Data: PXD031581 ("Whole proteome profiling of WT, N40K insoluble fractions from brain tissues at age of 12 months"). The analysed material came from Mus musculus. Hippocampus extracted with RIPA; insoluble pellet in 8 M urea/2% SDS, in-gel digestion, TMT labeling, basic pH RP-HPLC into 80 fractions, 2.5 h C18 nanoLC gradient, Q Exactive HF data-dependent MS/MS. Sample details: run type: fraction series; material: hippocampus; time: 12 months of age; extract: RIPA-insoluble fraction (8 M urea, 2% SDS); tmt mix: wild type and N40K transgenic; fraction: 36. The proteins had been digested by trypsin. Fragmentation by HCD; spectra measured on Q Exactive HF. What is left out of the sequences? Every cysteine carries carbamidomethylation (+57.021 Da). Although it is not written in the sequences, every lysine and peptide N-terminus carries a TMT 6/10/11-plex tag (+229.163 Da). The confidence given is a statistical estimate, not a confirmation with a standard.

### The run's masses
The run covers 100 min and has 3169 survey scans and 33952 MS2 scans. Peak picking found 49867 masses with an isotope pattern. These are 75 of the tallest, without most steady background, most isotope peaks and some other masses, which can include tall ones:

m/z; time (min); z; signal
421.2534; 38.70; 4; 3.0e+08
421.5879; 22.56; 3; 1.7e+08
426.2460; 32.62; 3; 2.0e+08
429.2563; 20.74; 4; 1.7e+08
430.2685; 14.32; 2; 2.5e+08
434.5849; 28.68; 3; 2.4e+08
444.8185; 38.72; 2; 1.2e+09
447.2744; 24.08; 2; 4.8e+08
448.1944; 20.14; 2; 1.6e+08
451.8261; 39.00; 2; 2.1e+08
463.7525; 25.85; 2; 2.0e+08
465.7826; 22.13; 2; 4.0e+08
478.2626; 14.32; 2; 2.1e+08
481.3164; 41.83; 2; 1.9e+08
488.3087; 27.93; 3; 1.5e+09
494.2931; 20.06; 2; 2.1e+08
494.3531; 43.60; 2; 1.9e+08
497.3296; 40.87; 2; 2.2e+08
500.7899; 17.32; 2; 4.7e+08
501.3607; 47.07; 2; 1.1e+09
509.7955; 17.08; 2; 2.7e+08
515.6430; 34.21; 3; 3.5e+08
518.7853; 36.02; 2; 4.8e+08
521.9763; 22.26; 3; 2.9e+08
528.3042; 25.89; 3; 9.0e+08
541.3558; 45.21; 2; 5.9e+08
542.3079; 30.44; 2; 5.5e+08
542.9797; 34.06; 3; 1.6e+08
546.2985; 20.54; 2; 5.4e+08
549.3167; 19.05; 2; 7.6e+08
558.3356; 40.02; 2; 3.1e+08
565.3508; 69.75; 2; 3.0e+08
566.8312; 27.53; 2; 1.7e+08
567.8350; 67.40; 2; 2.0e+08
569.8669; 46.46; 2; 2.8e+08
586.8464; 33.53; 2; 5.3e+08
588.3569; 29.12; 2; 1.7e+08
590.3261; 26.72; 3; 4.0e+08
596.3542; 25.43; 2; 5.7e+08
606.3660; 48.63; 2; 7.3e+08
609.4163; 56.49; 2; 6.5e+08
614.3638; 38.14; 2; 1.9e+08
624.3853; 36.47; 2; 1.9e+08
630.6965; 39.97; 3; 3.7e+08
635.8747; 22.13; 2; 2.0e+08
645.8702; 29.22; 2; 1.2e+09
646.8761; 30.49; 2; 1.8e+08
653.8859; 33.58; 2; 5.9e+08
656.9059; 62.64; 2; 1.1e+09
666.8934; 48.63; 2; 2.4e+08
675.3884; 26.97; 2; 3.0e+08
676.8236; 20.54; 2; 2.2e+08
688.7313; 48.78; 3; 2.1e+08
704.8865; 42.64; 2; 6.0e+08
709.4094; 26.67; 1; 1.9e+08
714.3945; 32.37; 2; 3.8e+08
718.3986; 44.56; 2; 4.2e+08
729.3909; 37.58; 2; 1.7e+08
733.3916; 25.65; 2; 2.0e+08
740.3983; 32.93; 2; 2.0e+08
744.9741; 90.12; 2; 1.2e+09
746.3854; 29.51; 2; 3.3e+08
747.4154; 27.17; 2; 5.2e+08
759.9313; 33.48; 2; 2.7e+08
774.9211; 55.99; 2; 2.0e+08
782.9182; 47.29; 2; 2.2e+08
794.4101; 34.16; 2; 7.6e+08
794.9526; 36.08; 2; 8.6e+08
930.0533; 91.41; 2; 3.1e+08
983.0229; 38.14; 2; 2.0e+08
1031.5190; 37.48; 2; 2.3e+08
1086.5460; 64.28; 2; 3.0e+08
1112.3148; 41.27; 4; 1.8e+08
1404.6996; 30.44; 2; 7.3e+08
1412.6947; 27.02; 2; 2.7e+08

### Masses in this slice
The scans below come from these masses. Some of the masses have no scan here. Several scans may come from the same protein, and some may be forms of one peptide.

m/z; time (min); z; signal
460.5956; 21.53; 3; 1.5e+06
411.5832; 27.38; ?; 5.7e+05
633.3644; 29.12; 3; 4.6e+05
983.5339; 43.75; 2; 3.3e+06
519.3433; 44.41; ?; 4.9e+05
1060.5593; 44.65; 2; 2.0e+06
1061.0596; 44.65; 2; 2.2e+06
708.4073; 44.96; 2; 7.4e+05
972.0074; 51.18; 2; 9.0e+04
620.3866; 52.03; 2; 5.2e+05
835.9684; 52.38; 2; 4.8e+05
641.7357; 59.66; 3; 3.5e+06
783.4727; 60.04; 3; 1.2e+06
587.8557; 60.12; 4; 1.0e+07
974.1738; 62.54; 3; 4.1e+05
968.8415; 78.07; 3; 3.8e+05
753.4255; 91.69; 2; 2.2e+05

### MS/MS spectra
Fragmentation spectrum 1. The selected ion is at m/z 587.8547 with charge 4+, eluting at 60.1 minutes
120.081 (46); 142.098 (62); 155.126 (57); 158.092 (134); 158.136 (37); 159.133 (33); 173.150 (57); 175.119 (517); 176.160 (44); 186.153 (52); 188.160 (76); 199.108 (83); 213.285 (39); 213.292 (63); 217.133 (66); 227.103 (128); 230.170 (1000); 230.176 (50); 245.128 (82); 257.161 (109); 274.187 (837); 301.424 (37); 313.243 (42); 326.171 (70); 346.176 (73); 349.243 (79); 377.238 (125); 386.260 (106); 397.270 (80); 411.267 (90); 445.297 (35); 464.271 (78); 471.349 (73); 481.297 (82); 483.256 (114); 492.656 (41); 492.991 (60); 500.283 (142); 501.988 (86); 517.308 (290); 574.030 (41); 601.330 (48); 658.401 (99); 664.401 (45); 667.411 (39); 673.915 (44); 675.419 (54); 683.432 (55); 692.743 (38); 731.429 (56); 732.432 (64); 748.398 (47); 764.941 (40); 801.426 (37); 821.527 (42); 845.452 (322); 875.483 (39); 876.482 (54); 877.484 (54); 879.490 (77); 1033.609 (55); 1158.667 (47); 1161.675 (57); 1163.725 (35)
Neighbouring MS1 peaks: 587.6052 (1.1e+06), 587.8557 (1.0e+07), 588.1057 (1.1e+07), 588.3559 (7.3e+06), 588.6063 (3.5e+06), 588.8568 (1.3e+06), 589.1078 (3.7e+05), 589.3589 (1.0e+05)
Leading candidate: FSKPDLKPFTPEVR
Probability correct: 99%
Protein: Microtubule-associated protein 1A (Map1a, Q9QYR6)
Ion assignments:
mz,ion
120.08,imm. F
158.09,y(1)-17
175.12,y(1)
199.11,TP internal
217.13,PF-28 internal
227.10,PE internal
230.17,intact tag
245.13,PF internal
257.16,y(2)-17
274.19,y(2)
326.17,PDL internal
346.18,PFT internal
349.24,a(1)
377.24,b(1)
411.27,b(3)(2+)
445.30,SK internal
464.27,b(2)
471.35,LK internal
483.26,y(4)-17
500.28,y(4)
501.99,b(7)(3+)
517.31,b(5)(2+)
601.33,y(5)
658.40,y(9)(2+)
683.43,KPDL internal
748.40,y(6)
821.53,b(3)
845.45,y(7)
1033.61,b(5)

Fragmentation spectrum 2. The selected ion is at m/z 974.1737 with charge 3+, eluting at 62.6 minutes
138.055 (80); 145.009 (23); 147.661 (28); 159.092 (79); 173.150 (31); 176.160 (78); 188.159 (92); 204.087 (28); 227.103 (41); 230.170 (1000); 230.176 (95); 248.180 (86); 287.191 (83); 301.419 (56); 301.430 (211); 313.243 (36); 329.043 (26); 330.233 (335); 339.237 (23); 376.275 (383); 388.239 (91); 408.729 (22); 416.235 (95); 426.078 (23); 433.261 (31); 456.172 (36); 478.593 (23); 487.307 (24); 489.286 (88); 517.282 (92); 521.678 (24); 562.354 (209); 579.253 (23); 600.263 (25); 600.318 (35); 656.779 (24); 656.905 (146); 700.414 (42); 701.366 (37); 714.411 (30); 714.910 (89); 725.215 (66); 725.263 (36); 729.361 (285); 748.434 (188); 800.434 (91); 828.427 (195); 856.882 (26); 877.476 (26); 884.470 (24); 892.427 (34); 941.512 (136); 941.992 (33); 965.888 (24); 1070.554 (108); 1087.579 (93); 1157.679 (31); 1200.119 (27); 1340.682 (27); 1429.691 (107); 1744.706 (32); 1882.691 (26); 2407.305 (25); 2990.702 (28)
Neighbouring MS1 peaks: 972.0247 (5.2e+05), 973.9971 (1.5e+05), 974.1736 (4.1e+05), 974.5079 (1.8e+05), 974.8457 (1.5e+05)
Leading candidate: GETM(+15.99)EVIEKPENDPEWWK
Probability correct: 99%
Protein: Cytoplasmic protein NCK2 (Nck2, O55033)
Ion assignments:
mz,ion
159.09,imm. W
230.17,intact tag
287.19,b(1)
376.28,y(1)
388.24,a(2)
416.24,b(2)
456.17,PEND internal
489.29,a(3)
517.28,b(3)
562.35,y(2)
600.32,b(4)-64
729.36,b(5)-64
748.43,y(3)
828.43,b(6)-64
877.48,y(4)
892.43,b(6)
941.51,b(7)-64
1070.55,b(8)-64
1429.69,y(9)

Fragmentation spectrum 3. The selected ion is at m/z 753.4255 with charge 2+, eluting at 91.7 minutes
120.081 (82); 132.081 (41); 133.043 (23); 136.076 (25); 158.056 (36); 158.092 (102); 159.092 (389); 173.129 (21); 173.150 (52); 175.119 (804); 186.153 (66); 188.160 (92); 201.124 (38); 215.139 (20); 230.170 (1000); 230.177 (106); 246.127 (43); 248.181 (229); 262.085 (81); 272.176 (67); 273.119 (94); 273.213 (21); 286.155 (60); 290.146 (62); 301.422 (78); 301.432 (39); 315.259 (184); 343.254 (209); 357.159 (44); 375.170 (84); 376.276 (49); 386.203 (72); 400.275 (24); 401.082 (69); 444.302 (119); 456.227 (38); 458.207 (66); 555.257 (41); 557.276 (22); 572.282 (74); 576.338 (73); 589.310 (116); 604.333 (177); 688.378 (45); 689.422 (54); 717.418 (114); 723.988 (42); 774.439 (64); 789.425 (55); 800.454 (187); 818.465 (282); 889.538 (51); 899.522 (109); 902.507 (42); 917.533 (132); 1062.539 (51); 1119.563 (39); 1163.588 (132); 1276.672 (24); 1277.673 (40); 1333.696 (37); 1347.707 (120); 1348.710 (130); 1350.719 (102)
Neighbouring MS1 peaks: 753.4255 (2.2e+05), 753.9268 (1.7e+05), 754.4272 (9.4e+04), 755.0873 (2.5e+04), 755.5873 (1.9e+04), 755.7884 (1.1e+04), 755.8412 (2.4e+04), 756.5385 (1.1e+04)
Leading candidate: LTCLTVWLDR
Probability correct: 99%
Protein: p21-activated protein kinase-interacting protein 1 (Pak1ip1, Q9DCE5)
Ion assignments:
mz,ion
133.04,imm. C(cam)
158.09,y(1)-17
159.09,imm. W
173.13,TV-28 internal
175.12,y(1)
201.12,TV internal
215.14,LT internal
230.17,intact tag
262.09,TC internal
273.12,y(2)-17
286.16,VW internal
290.15,y(2)
315.26,a(1)
343.25,b(1)
357.16,TCL-18 internal
375.17,TCL internal
386.20,y(3)-17
444.30,b(2)
572.28,y(4)-17
576.34,a(3)
589.31,y(4)
604.33,b(3)
688.38,y(5)
689.42,a(4)
717.42,b(4)
789.43,y(6)
800.45,b(5)-18
818.47,b(5)
889.54,a(6)
899.52,b(6)-18
902.51,y(7)
917.53,b(6)
1062.54,y(8)
1163.59,y(9)

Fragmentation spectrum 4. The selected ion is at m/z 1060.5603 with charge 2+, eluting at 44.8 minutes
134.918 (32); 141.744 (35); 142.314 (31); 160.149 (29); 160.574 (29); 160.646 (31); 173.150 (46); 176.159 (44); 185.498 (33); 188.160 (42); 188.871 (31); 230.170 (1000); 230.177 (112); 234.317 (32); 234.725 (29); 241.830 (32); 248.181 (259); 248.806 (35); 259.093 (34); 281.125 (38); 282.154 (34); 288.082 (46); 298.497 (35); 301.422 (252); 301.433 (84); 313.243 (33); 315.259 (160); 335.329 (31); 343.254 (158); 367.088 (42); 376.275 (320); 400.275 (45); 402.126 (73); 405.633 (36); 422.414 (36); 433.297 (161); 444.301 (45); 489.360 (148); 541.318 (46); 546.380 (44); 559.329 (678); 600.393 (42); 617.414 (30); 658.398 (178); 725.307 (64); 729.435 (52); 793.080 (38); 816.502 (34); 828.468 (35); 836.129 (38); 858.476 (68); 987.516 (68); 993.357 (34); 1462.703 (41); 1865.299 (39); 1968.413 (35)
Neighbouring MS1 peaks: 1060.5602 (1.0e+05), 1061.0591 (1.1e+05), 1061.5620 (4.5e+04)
Leading candidate: LTDVAEECQNNQLK
Probability correct: 99%
Protein: 1-phosphatidylinositol 4,5-bisphosphate phosphodiesterase beta-1 (Plcb1, Q9Z1B3)
Ion assignments:
mz,ion
230.17,intact tag
315.26,a(1)
343.25,b(1)
376.28,y(1)
444.30,b(2)
489.36,y(2)
541.32,b(3)-18
559.33,b(3)
600.39,y(3)-17
617.41,y(3)
658.40,b(4)
729.44,b(5)
828.47,y(5)-17
858.48,b(6)
987.52,b(7)
1462.70,y(10)

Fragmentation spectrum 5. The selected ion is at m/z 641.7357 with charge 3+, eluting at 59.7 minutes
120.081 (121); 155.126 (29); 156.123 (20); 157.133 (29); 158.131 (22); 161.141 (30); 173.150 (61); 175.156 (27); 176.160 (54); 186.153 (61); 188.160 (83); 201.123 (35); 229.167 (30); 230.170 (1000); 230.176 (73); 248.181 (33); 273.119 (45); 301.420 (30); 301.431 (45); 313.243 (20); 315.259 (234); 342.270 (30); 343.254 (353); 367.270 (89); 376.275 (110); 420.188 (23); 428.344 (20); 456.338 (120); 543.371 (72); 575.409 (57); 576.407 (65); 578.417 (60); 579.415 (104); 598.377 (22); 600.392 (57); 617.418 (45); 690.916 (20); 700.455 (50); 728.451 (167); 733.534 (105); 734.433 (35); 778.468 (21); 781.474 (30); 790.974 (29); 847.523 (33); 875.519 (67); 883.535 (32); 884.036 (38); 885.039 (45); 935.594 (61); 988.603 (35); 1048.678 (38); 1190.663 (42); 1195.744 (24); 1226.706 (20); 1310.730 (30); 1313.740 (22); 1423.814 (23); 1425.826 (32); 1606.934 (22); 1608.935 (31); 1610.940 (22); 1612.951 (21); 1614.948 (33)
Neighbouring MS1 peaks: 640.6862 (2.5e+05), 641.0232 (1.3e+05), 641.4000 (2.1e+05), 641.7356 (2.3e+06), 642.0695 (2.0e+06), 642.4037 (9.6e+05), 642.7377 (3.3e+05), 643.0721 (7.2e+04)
Leading candidate: IISGQFLSDKK
Probability correct: 99%
Protein: 1-phosphatidylinositol 4,5-bisphosphate phosphodiesterase beta-1 (Plcb1, Q9Z1B3)
Ion assignments:
mz,ion
120.08,imm. F
201.12,IS internal
230.17,intact tag
273.12,SGQ internal
315.26,a(1)
343.25,b(1)
367.27,y(2)(2+)
376.28,y(1)
420.19,SGQF internal
428.34,a(2)
456.34,b(2)
543.37,b(3)
598.38,y(6)(2+)
600.39,b(4)
690.92,y(8)(2+)
700.46,a(5)
728.45,b(5)
733.53,y(2)
734.43,y(9)(2+)
790.97,y(10)(2+)
847.52,a(6)
875.52,b(6)
935.59,y(4)
988.60,b(7)
1048.68,y(5)
1190.66,b(9)
1195.74,y(6)

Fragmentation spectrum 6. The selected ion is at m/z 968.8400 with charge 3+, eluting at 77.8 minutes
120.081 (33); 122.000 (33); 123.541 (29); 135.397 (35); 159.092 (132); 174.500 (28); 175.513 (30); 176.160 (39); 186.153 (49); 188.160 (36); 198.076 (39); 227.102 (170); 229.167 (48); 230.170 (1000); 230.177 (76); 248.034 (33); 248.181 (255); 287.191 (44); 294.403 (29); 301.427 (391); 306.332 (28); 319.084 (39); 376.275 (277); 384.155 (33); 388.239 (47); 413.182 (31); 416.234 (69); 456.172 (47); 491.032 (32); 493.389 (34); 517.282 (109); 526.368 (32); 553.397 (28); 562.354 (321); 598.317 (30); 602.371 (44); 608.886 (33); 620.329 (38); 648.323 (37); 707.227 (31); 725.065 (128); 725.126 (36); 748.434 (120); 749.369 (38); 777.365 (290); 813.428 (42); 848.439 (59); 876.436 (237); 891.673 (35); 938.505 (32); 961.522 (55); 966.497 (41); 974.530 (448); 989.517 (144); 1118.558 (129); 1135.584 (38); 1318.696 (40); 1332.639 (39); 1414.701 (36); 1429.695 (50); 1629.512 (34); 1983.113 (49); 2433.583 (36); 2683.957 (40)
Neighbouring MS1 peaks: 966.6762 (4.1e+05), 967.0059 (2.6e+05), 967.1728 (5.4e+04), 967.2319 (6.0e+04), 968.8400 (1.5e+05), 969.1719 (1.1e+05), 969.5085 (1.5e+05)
Relative to scan 2, this peptide measures about 16.00 Da lighter. Recurring here: scan 2's b(1), b(2), b(3), y(1), y(2), y(3) and y(9). Shifted by that mass: scan 2's b(6) to 876.44.
Leading candidate: GETMEVIEKPENDPEWWK
Probability correct: 99%
Protein: Cytoplasmic protein NCK2 (Nck2, O55033)
Ion assignments:
mz,ion
159.09,imm. W
227.10,PE internal
230.17,intact tag
287.19,b(1)
376.28,y(1)
388.24,a(2)
413.18,PEW internal
416.23,b(2)
456.17,PEND internal
517.28,b(3)
562.35,y(2)
620.33,a(4)
648.32,b(4)
748.43,y(3)
749.37,a(5)
777.37,b(5)
848.44,a(6)
876.44,b(6)
961.52,a(7)
974.53,y(5)
989.52,b(7)
1118.56,b(8)
1332.64,y(8)
1429.70,y(9)

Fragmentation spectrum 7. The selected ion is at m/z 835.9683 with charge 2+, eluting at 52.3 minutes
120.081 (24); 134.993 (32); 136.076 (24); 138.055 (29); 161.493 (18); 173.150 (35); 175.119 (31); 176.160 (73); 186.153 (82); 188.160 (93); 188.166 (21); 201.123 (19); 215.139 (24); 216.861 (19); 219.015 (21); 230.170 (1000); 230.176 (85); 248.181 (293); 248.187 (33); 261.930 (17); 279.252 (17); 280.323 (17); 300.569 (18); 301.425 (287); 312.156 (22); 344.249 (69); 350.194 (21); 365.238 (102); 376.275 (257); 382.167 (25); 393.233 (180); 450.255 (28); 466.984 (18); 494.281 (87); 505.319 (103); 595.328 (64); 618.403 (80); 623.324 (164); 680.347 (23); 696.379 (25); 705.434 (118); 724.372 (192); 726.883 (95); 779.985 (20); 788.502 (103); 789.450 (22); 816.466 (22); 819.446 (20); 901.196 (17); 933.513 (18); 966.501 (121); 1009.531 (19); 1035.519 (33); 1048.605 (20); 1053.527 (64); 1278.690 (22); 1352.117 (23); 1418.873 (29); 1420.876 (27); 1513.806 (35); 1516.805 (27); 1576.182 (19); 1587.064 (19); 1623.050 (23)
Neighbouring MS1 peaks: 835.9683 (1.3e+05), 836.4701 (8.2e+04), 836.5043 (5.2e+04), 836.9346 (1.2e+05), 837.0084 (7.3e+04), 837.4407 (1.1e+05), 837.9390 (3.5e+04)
Leading candidate: YTETLESIEK
Probability correct: 99%
Protein: Guanine nucleotide exchange factor VAV3 (Vav3, Q9R0C8)
Ion assignments:
mz,ion
136.08,imm. Y
230.17,intact tag
365.24,a(1)
376.28,y(1)
393.23,b(1)
494.28,b(2)
505.32,y(2)
595.33,a(3)
618.40,y(3)
623.32,b(3)
696.38,a(4)
705.43,y(4)
724.37,b(4)
816.47,y(5)-18
819.45,b(5)-18
966.50,b(6)
1035.52,b(7)-18
1048.61,y(7)
1053.53,b(7)
1278.69,y(9)

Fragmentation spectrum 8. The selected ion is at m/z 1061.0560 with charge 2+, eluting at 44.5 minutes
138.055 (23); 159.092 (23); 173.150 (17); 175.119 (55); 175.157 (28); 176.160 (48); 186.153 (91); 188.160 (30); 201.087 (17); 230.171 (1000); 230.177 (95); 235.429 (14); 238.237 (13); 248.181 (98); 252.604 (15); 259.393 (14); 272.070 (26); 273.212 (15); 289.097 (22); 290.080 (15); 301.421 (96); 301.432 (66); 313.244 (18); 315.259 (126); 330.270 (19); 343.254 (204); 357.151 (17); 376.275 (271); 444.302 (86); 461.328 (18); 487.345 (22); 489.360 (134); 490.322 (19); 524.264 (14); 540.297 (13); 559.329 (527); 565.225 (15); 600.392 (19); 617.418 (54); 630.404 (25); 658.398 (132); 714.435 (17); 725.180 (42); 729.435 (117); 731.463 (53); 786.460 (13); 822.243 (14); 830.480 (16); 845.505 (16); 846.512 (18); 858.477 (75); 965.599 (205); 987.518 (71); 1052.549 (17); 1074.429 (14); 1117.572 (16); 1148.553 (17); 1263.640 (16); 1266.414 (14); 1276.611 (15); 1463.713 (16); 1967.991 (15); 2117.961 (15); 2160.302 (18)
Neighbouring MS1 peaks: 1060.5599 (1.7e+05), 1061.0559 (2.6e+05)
Compared with scan 4, this peptide measures about 0.99 Da heavier. Recurring here: that scan's b(3), b(4), b(5), b(6), b(7), y(1), y(2) and y(3). Shifted by that mass: scan 4's y(10) to 1463.71.
Leading candidate: LTDVAEECQ(+0.98)NNQLK
Probability correct: 90%
Close rivals: LTDVAEECQNNQLK as its M+1 isotope [5%]
Protein: 1-phosphatidylinositol 4,5-bisphosphate phosphodiesterase beta-1 (Plcb1, Q9Z1B3)
Ion assignments, assuming the first:
mz,ion
201.09,AE internal
230.17,intact tag
272.07,EC-18 internal
290.08,EC internal
315.26,a(1)
343.25,b(1)
357.15,NNQ internal
376.28,y(1)
444.30,b(2)
489.36,y(2)
559.33,b(3)
600.39,y(3)-17
617.42,y(3)
630.40,a(4)
658.40,b(4)
714.44,y(4)-17
729.44,b(5)
731.46,y(4)
830.48,a(6)
845.51,y(5)
858.48,b(6)
987.52,b(7)
1463.71,y(10)

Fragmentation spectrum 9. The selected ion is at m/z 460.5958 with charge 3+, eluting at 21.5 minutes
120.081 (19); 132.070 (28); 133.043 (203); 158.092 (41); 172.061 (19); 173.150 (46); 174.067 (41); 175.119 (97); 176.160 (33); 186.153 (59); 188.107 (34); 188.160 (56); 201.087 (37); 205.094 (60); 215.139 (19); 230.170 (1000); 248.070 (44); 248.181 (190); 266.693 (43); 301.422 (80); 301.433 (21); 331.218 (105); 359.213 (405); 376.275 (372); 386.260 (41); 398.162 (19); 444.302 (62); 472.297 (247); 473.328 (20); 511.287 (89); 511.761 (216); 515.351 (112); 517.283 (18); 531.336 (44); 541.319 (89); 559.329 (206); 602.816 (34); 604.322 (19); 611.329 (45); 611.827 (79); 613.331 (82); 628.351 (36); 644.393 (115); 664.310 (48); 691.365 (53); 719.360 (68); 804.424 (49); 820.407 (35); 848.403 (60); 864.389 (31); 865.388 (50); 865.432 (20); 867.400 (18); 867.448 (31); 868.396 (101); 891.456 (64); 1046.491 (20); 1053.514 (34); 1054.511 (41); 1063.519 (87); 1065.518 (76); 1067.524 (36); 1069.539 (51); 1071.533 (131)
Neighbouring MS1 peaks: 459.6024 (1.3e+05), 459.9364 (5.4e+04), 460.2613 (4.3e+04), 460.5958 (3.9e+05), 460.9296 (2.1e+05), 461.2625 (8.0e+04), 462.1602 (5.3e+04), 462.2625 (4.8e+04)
Leading candidate: ELSCERK
Probability correct: 99%
Protein: Microtubule-associated protein 1A (Map1a, Q9QYR6)
Ion assignments:
mz,ion
133.04,imm. C(cam)
230.17,intact tag
266.69,y(2)(2+)
359.21,b(1)
376.28,y(1)
444.30,a(2)
472.30,b(2)
511.29,y(6)(2+)
515.35,y(2)-17
531.34,a(3)
541.32,b(3)-18
559.33,b(3)
644.39,y(3)-17
691.37,a(4)
719.36,b(4)
804.42,y(4)-17
820.41,a(5)
848.40,b(5)
891.46,y(5)-17

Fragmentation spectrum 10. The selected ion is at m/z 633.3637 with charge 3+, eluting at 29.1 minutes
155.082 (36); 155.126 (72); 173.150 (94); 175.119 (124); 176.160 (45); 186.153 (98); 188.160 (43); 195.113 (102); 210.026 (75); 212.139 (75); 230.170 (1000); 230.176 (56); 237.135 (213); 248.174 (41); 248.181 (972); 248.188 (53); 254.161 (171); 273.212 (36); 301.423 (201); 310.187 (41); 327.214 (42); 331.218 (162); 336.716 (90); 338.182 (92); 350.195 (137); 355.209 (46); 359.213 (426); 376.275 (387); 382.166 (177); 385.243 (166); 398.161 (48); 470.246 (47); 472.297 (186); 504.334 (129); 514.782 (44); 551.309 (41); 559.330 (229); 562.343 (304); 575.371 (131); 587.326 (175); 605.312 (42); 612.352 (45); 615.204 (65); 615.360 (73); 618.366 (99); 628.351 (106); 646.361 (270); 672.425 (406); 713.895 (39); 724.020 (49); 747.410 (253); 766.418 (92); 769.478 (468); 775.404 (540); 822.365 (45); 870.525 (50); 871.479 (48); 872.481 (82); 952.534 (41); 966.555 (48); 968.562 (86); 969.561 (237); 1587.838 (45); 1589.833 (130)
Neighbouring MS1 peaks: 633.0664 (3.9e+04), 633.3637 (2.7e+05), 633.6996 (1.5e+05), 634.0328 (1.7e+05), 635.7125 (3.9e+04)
Leading candidate: ELSSEPRTPPAQK
Probability correct: 99%
Protein: Microtubule-associated protein 1A (Map1a, Q9QYR6)
Ion assignments:
mz,ion
195.11,PP internal
230.17,intact tag
254.16,PR internal
331.22,a(1)
336.72,y(4)(2+)
355.21,PRT internal
359.21,b(1)
376.28,y(1)
385.24,y(5)(2+)
472.30,b(2)
504.33,y(2)
514.78,b(7)(2+)
559.33,b(3)
562.34,y(8)(2+)
575.37,y(3)
618.37,a(4)
628.35,b(4)-18
646.36,b(4)
672.43,y(4)
713.90,y(11)(2+)
747.41,a(5)
769.48,y(5)
775.40,b(5)
870.53,y(6)

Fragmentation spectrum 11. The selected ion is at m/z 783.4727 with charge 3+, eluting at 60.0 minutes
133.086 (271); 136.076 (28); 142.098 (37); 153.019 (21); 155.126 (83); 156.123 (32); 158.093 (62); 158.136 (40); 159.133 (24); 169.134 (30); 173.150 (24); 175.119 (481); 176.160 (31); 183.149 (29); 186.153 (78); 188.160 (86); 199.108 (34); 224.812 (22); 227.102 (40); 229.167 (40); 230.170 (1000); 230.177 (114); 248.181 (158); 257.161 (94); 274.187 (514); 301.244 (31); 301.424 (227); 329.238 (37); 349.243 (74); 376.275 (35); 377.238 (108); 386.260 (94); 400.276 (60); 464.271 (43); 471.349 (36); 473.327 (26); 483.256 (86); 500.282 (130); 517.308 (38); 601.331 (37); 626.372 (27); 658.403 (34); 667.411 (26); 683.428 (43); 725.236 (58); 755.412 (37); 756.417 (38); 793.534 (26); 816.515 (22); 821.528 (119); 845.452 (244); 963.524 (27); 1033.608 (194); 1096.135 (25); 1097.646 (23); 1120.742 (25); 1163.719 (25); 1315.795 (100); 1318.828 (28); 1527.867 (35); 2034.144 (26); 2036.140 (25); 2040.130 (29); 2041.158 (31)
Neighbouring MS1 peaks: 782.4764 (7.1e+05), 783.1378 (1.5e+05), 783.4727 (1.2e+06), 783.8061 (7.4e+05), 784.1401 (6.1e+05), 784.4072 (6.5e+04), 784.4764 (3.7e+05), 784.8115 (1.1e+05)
The same neutral mass as scan 1, in a different charge state and at about the same time. Shared peaks include scan 1's b(5), b(5)(2+), y(1), y(2), y(4), y(5), y(7) and y(9)(2+).
Leading candidate: FSKPDLKPFTPEVR
Probability correct: 99%
Protein: Microtubule-associated protein 1A (Map1a, Q9QYR6)
Ion assignments:
mz,ion
158.09,y(1)-17
175.12,y(1)
199.11,TP internal
227.10,PE internal
230.17,intact tag
257.16,y(2)-17
274.19,y(2)
349.24,a(1)
377.24,b(1)
464.27,b(2)
471.35,LK internal
483.26,y(4)-17
500.28,y(4)
517.31,b(5)(2+)
601.33,y(5)
658.40,y(9)(2+)
683.43,KPDL internal
793.53,a(3)
821.53,b(3)
845.45,y(7)
1033.61,b(5)
1315.80,y(9)
1527.87,y(11)

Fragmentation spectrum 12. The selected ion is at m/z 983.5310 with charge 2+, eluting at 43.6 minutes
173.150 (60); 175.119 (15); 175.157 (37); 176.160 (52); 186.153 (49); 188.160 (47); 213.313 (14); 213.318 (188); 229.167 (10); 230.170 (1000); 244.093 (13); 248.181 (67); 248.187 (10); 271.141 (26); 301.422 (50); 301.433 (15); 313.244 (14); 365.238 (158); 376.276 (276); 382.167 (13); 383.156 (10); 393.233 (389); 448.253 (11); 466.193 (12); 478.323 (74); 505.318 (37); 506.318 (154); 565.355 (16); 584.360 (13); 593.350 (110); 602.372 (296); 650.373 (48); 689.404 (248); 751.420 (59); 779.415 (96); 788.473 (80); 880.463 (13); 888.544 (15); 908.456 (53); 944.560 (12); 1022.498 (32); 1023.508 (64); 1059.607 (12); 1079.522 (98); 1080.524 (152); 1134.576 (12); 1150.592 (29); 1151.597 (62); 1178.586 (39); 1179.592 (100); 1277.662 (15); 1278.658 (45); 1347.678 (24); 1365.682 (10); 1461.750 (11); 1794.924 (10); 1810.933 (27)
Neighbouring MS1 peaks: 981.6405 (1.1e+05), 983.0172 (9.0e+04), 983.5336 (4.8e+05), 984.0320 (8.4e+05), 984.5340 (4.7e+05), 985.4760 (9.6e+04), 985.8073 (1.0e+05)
Leading candidate: YLSGEENGVVSPEK
Probability correct: 99%
Protein: 1-phosphatidylinositol 4,5-bisphosphate phosphodiesterase beta-1 (Plcb1, Q9Z1B3)
Ion assignments:
mz,ion
230.17,intact tag
244.09,EN internal
271.14,NGV internal
365.24,a(1)
376.28,y(1)
393.23,b(1)
478.32,a(2)
505.32,y(2)
506.32,b(2)
565.36,a(3)
584.36,y(3)-18
593.35,b(3)
602.37,y(3)
650.37,b(4)
689.40,y(4)
751.42,a(5)
779.42,b(5)
788.47,y(5)
880.46,a(6)
908.46,b(6)
944.56,y(7)
1022.50,b(7)
1079.52,b(8)
1150.59,a(9)
1178.59,b(9)
1277.66,b(10)
1461.75,b(12)

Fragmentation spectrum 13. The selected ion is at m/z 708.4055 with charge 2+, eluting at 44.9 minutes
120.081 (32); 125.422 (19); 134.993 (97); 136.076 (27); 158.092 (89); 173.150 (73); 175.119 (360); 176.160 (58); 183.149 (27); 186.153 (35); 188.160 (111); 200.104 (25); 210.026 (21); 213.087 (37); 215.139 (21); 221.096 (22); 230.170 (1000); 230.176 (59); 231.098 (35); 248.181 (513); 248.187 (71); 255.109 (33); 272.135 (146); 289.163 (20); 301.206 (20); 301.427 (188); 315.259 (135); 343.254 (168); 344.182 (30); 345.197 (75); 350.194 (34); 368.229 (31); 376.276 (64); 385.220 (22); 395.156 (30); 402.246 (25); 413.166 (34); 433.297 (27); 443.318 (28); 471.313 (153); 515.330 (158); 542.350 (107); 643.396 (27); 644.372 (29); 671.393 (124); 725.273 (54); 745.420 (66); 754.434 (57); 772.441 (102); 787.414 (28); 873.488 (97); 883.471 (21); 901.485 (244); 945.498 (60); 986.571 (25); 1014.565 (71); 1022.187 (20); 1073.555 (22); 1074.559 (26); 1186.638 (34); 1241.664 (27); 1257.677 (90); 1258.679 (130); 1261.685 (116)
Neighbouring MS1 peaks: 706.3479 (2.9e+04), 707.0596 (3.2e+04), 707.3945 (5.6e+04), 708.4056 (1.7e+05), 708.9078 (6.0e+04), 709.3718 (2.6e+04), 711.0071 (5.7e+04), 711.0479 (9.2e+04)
Leading candidate: LQAETELINR
Probability correct: 99%
Protein: Guanine nucleotide exchange factor VAV3 (Vav3, Q9R0C8)
Ion assignments:
mz,ion
158.09,y(1)-17
175.12,y(1)
230.17,intact tag
272.14,y(2)-17
289.16,y(2)
315.26,a(1)
343.25,b(1)
344.18,TEL internal
385.22,y(3)-17
402.25,y(3)
443.32,a(2)
471.31,b(2)
515.33,y(4)
542.35,b(3)
643.40,a(4)
644.37,y(5)
671.39,b(4)
745.42,y(6)
754.43,b(5)-18
772.44,b(5)
873.49,a(6)
883.47,b(6)-18
901.49,b(6)
945.50,y(8)
986.57,a(7)
1014.57,b(7)
1073.56,y(9)
1074.56,y(9) isotope

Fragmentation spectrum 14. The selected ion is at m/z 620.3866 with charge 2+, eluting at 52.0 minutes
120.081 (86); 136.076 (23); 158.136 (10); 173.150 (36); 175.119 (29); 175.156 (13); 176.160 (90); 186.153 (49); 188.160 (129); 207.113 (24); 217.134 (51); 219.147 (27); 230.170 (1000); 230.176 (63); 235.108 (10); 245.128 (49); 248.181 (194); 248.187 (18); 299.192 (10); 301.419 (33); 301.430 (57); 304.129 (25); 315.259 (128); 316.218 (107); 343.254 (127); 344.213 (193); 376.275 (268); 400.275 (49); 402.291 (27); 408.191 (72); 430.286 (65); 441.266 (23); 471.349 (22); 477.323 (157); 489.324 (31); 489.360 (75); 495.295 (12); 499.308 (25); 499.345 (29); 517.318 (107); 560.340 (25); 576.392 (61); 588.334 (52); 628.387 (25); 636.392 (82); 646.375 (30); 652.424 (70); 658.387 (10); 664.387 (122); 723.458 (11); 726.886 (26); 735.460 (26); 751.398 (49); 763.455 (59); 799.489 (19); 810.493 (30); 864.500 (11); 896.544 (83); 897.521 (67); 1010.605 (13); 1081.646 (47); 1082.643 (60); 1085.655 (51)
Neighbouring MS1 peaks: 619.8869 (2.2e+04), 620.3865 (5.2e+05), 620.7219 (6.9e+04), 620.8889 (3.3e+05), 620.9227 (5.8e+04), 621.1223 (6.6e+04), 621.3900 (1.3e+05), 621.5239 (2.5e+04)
Leading candidate: LSSFVTK
Probability correct: 90%
Protein: Multifunctional protein CAD (Cad, B2RQC6) (or a close relative)
Ion assignments:
mz,ion
120.08,imm. F
230.17,intact tag
315.26,a(1)
343.25,b(1)
376.28,y(1)
402.29,a(2)
430.29,b(2)
477.32,y(2)
489.32,a(3)
499.31,b(3)-18
517.32,b(3)
576.39,y(3)
636.39,a(4)
646.38,b(4)-18
664.39,b(4)
723.46,y(4)
735.46,a(5)
763.46,b(5)
810.49,y(5)
864.50,b(6)
897.52,y(6)

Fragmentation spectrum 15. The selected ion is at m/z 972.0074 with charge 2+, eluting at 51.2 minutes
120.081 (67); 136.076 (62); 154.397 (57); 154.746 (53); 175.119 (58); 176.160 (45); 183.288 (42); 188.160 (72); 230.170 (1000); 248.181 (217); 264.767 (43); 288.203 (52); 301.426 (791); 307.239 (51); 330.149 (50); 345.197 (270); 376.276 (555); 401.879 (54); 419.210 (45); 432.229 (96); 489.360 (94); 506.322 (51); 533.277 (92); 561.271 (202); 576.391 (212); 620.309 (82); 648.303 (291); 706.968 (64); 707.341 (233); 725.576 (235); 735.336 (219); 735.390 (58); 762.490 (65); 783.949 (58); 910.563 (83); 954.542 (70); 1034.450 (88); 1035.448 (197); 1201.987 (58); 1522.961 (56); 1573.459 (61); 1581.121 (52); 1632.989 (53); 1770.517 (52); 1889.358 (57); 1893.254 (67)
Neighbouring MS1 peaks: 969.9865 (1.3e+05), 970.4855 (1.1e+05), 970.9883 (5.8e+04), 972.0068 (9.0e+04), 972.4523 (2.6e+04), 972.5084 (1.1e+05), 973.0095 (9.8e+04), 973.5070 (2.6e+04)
Leading candidate: DSESSPSDFSVSLK
Probability correct: 99%
Protein: Cytoplasmic protein NCK2 (Nck2, O55033)
Ion assignments:
mz,ion
120.08,imm. F
230.17,intact tag
345.20,b(1)
376.28,y(1)
432.23,b(2)
489.36,y(2)
533.28,a(3)
561.27,b(3)
576.39,y(3)
620.31,a(4)
648.30,b(4)
707.34,a(5)
735.34,b(5)
762.49,y(5)
1034.45,b(8)

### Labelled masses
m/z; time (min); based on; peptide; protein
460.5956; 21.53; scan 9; ELSCERK; Map1a
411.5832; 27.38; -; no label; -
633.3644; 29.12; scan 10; ELSSEPRTPPAQK; Map1a
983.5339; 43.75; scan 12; YLSGEENGVVSPEK; Plcb1
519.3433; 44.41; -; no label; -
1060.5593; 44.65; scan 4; LTDVAEECQNNQLK; Plcb1
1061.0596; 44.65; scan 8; LTDVAEECQ(+0.98)NNQLK; Plcb1
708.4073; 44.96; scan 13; LQAETELINR; Vav3
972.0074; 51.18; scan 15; DSESSPSDFSVSLK; Nck2
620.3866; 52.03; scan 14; LSSFVTK; Cad (or a close relative)
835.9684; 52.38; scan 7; YTETLESIEK; Vav3
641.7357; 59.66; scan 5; IISGQFLSDKK; Plcb1
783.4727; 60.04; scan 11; FSKPDLKPFTPEVR; Map1a
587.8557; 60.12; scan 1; FSKPDLKPFTPEVR; Map1a
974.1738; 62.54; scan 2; GETM(+15.99)EVIEKPENDPEWWK; Nck2
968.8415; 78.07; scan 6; GETMEVIEKPENDPEWWK; Nck2
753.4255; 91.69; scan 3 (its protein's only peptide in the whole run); LTCLTVWLDR; Pak1ip1 (rests on one peptide)

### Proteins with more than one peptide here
- Scans 1, 9, 10 and 11: 3 peptides of Microtubule-associated protein 1A (Map1a, Q9QYR6). These scans cover residues 459-472, 497-509 and 1671-1677 of its 2776 residues.
- Scans 2, 6 and 15: 2 peptides of Cytoplasmic protein NCK2 (Nck2, O55033). These scans cover residues 219-236 and 312-325 of its 380 residues.
- Scans 4, 5, 8 and 12: 3 peptides of 1-phosphatidylinositol 4,5-bisphosphate phosphodiesterase beta-1 (Plcb1, Q9Z1B3). These scans cover residues 298-311, 682-692 and 1042-1055 of its 1216 residues.
- Scans 7 and 13: 2 peptides of Guanine nucleotide exchange factor VAV3 (Vav3, Q9R0C8). These scans cover residues 207-216 and 680-689 of its 847 residues.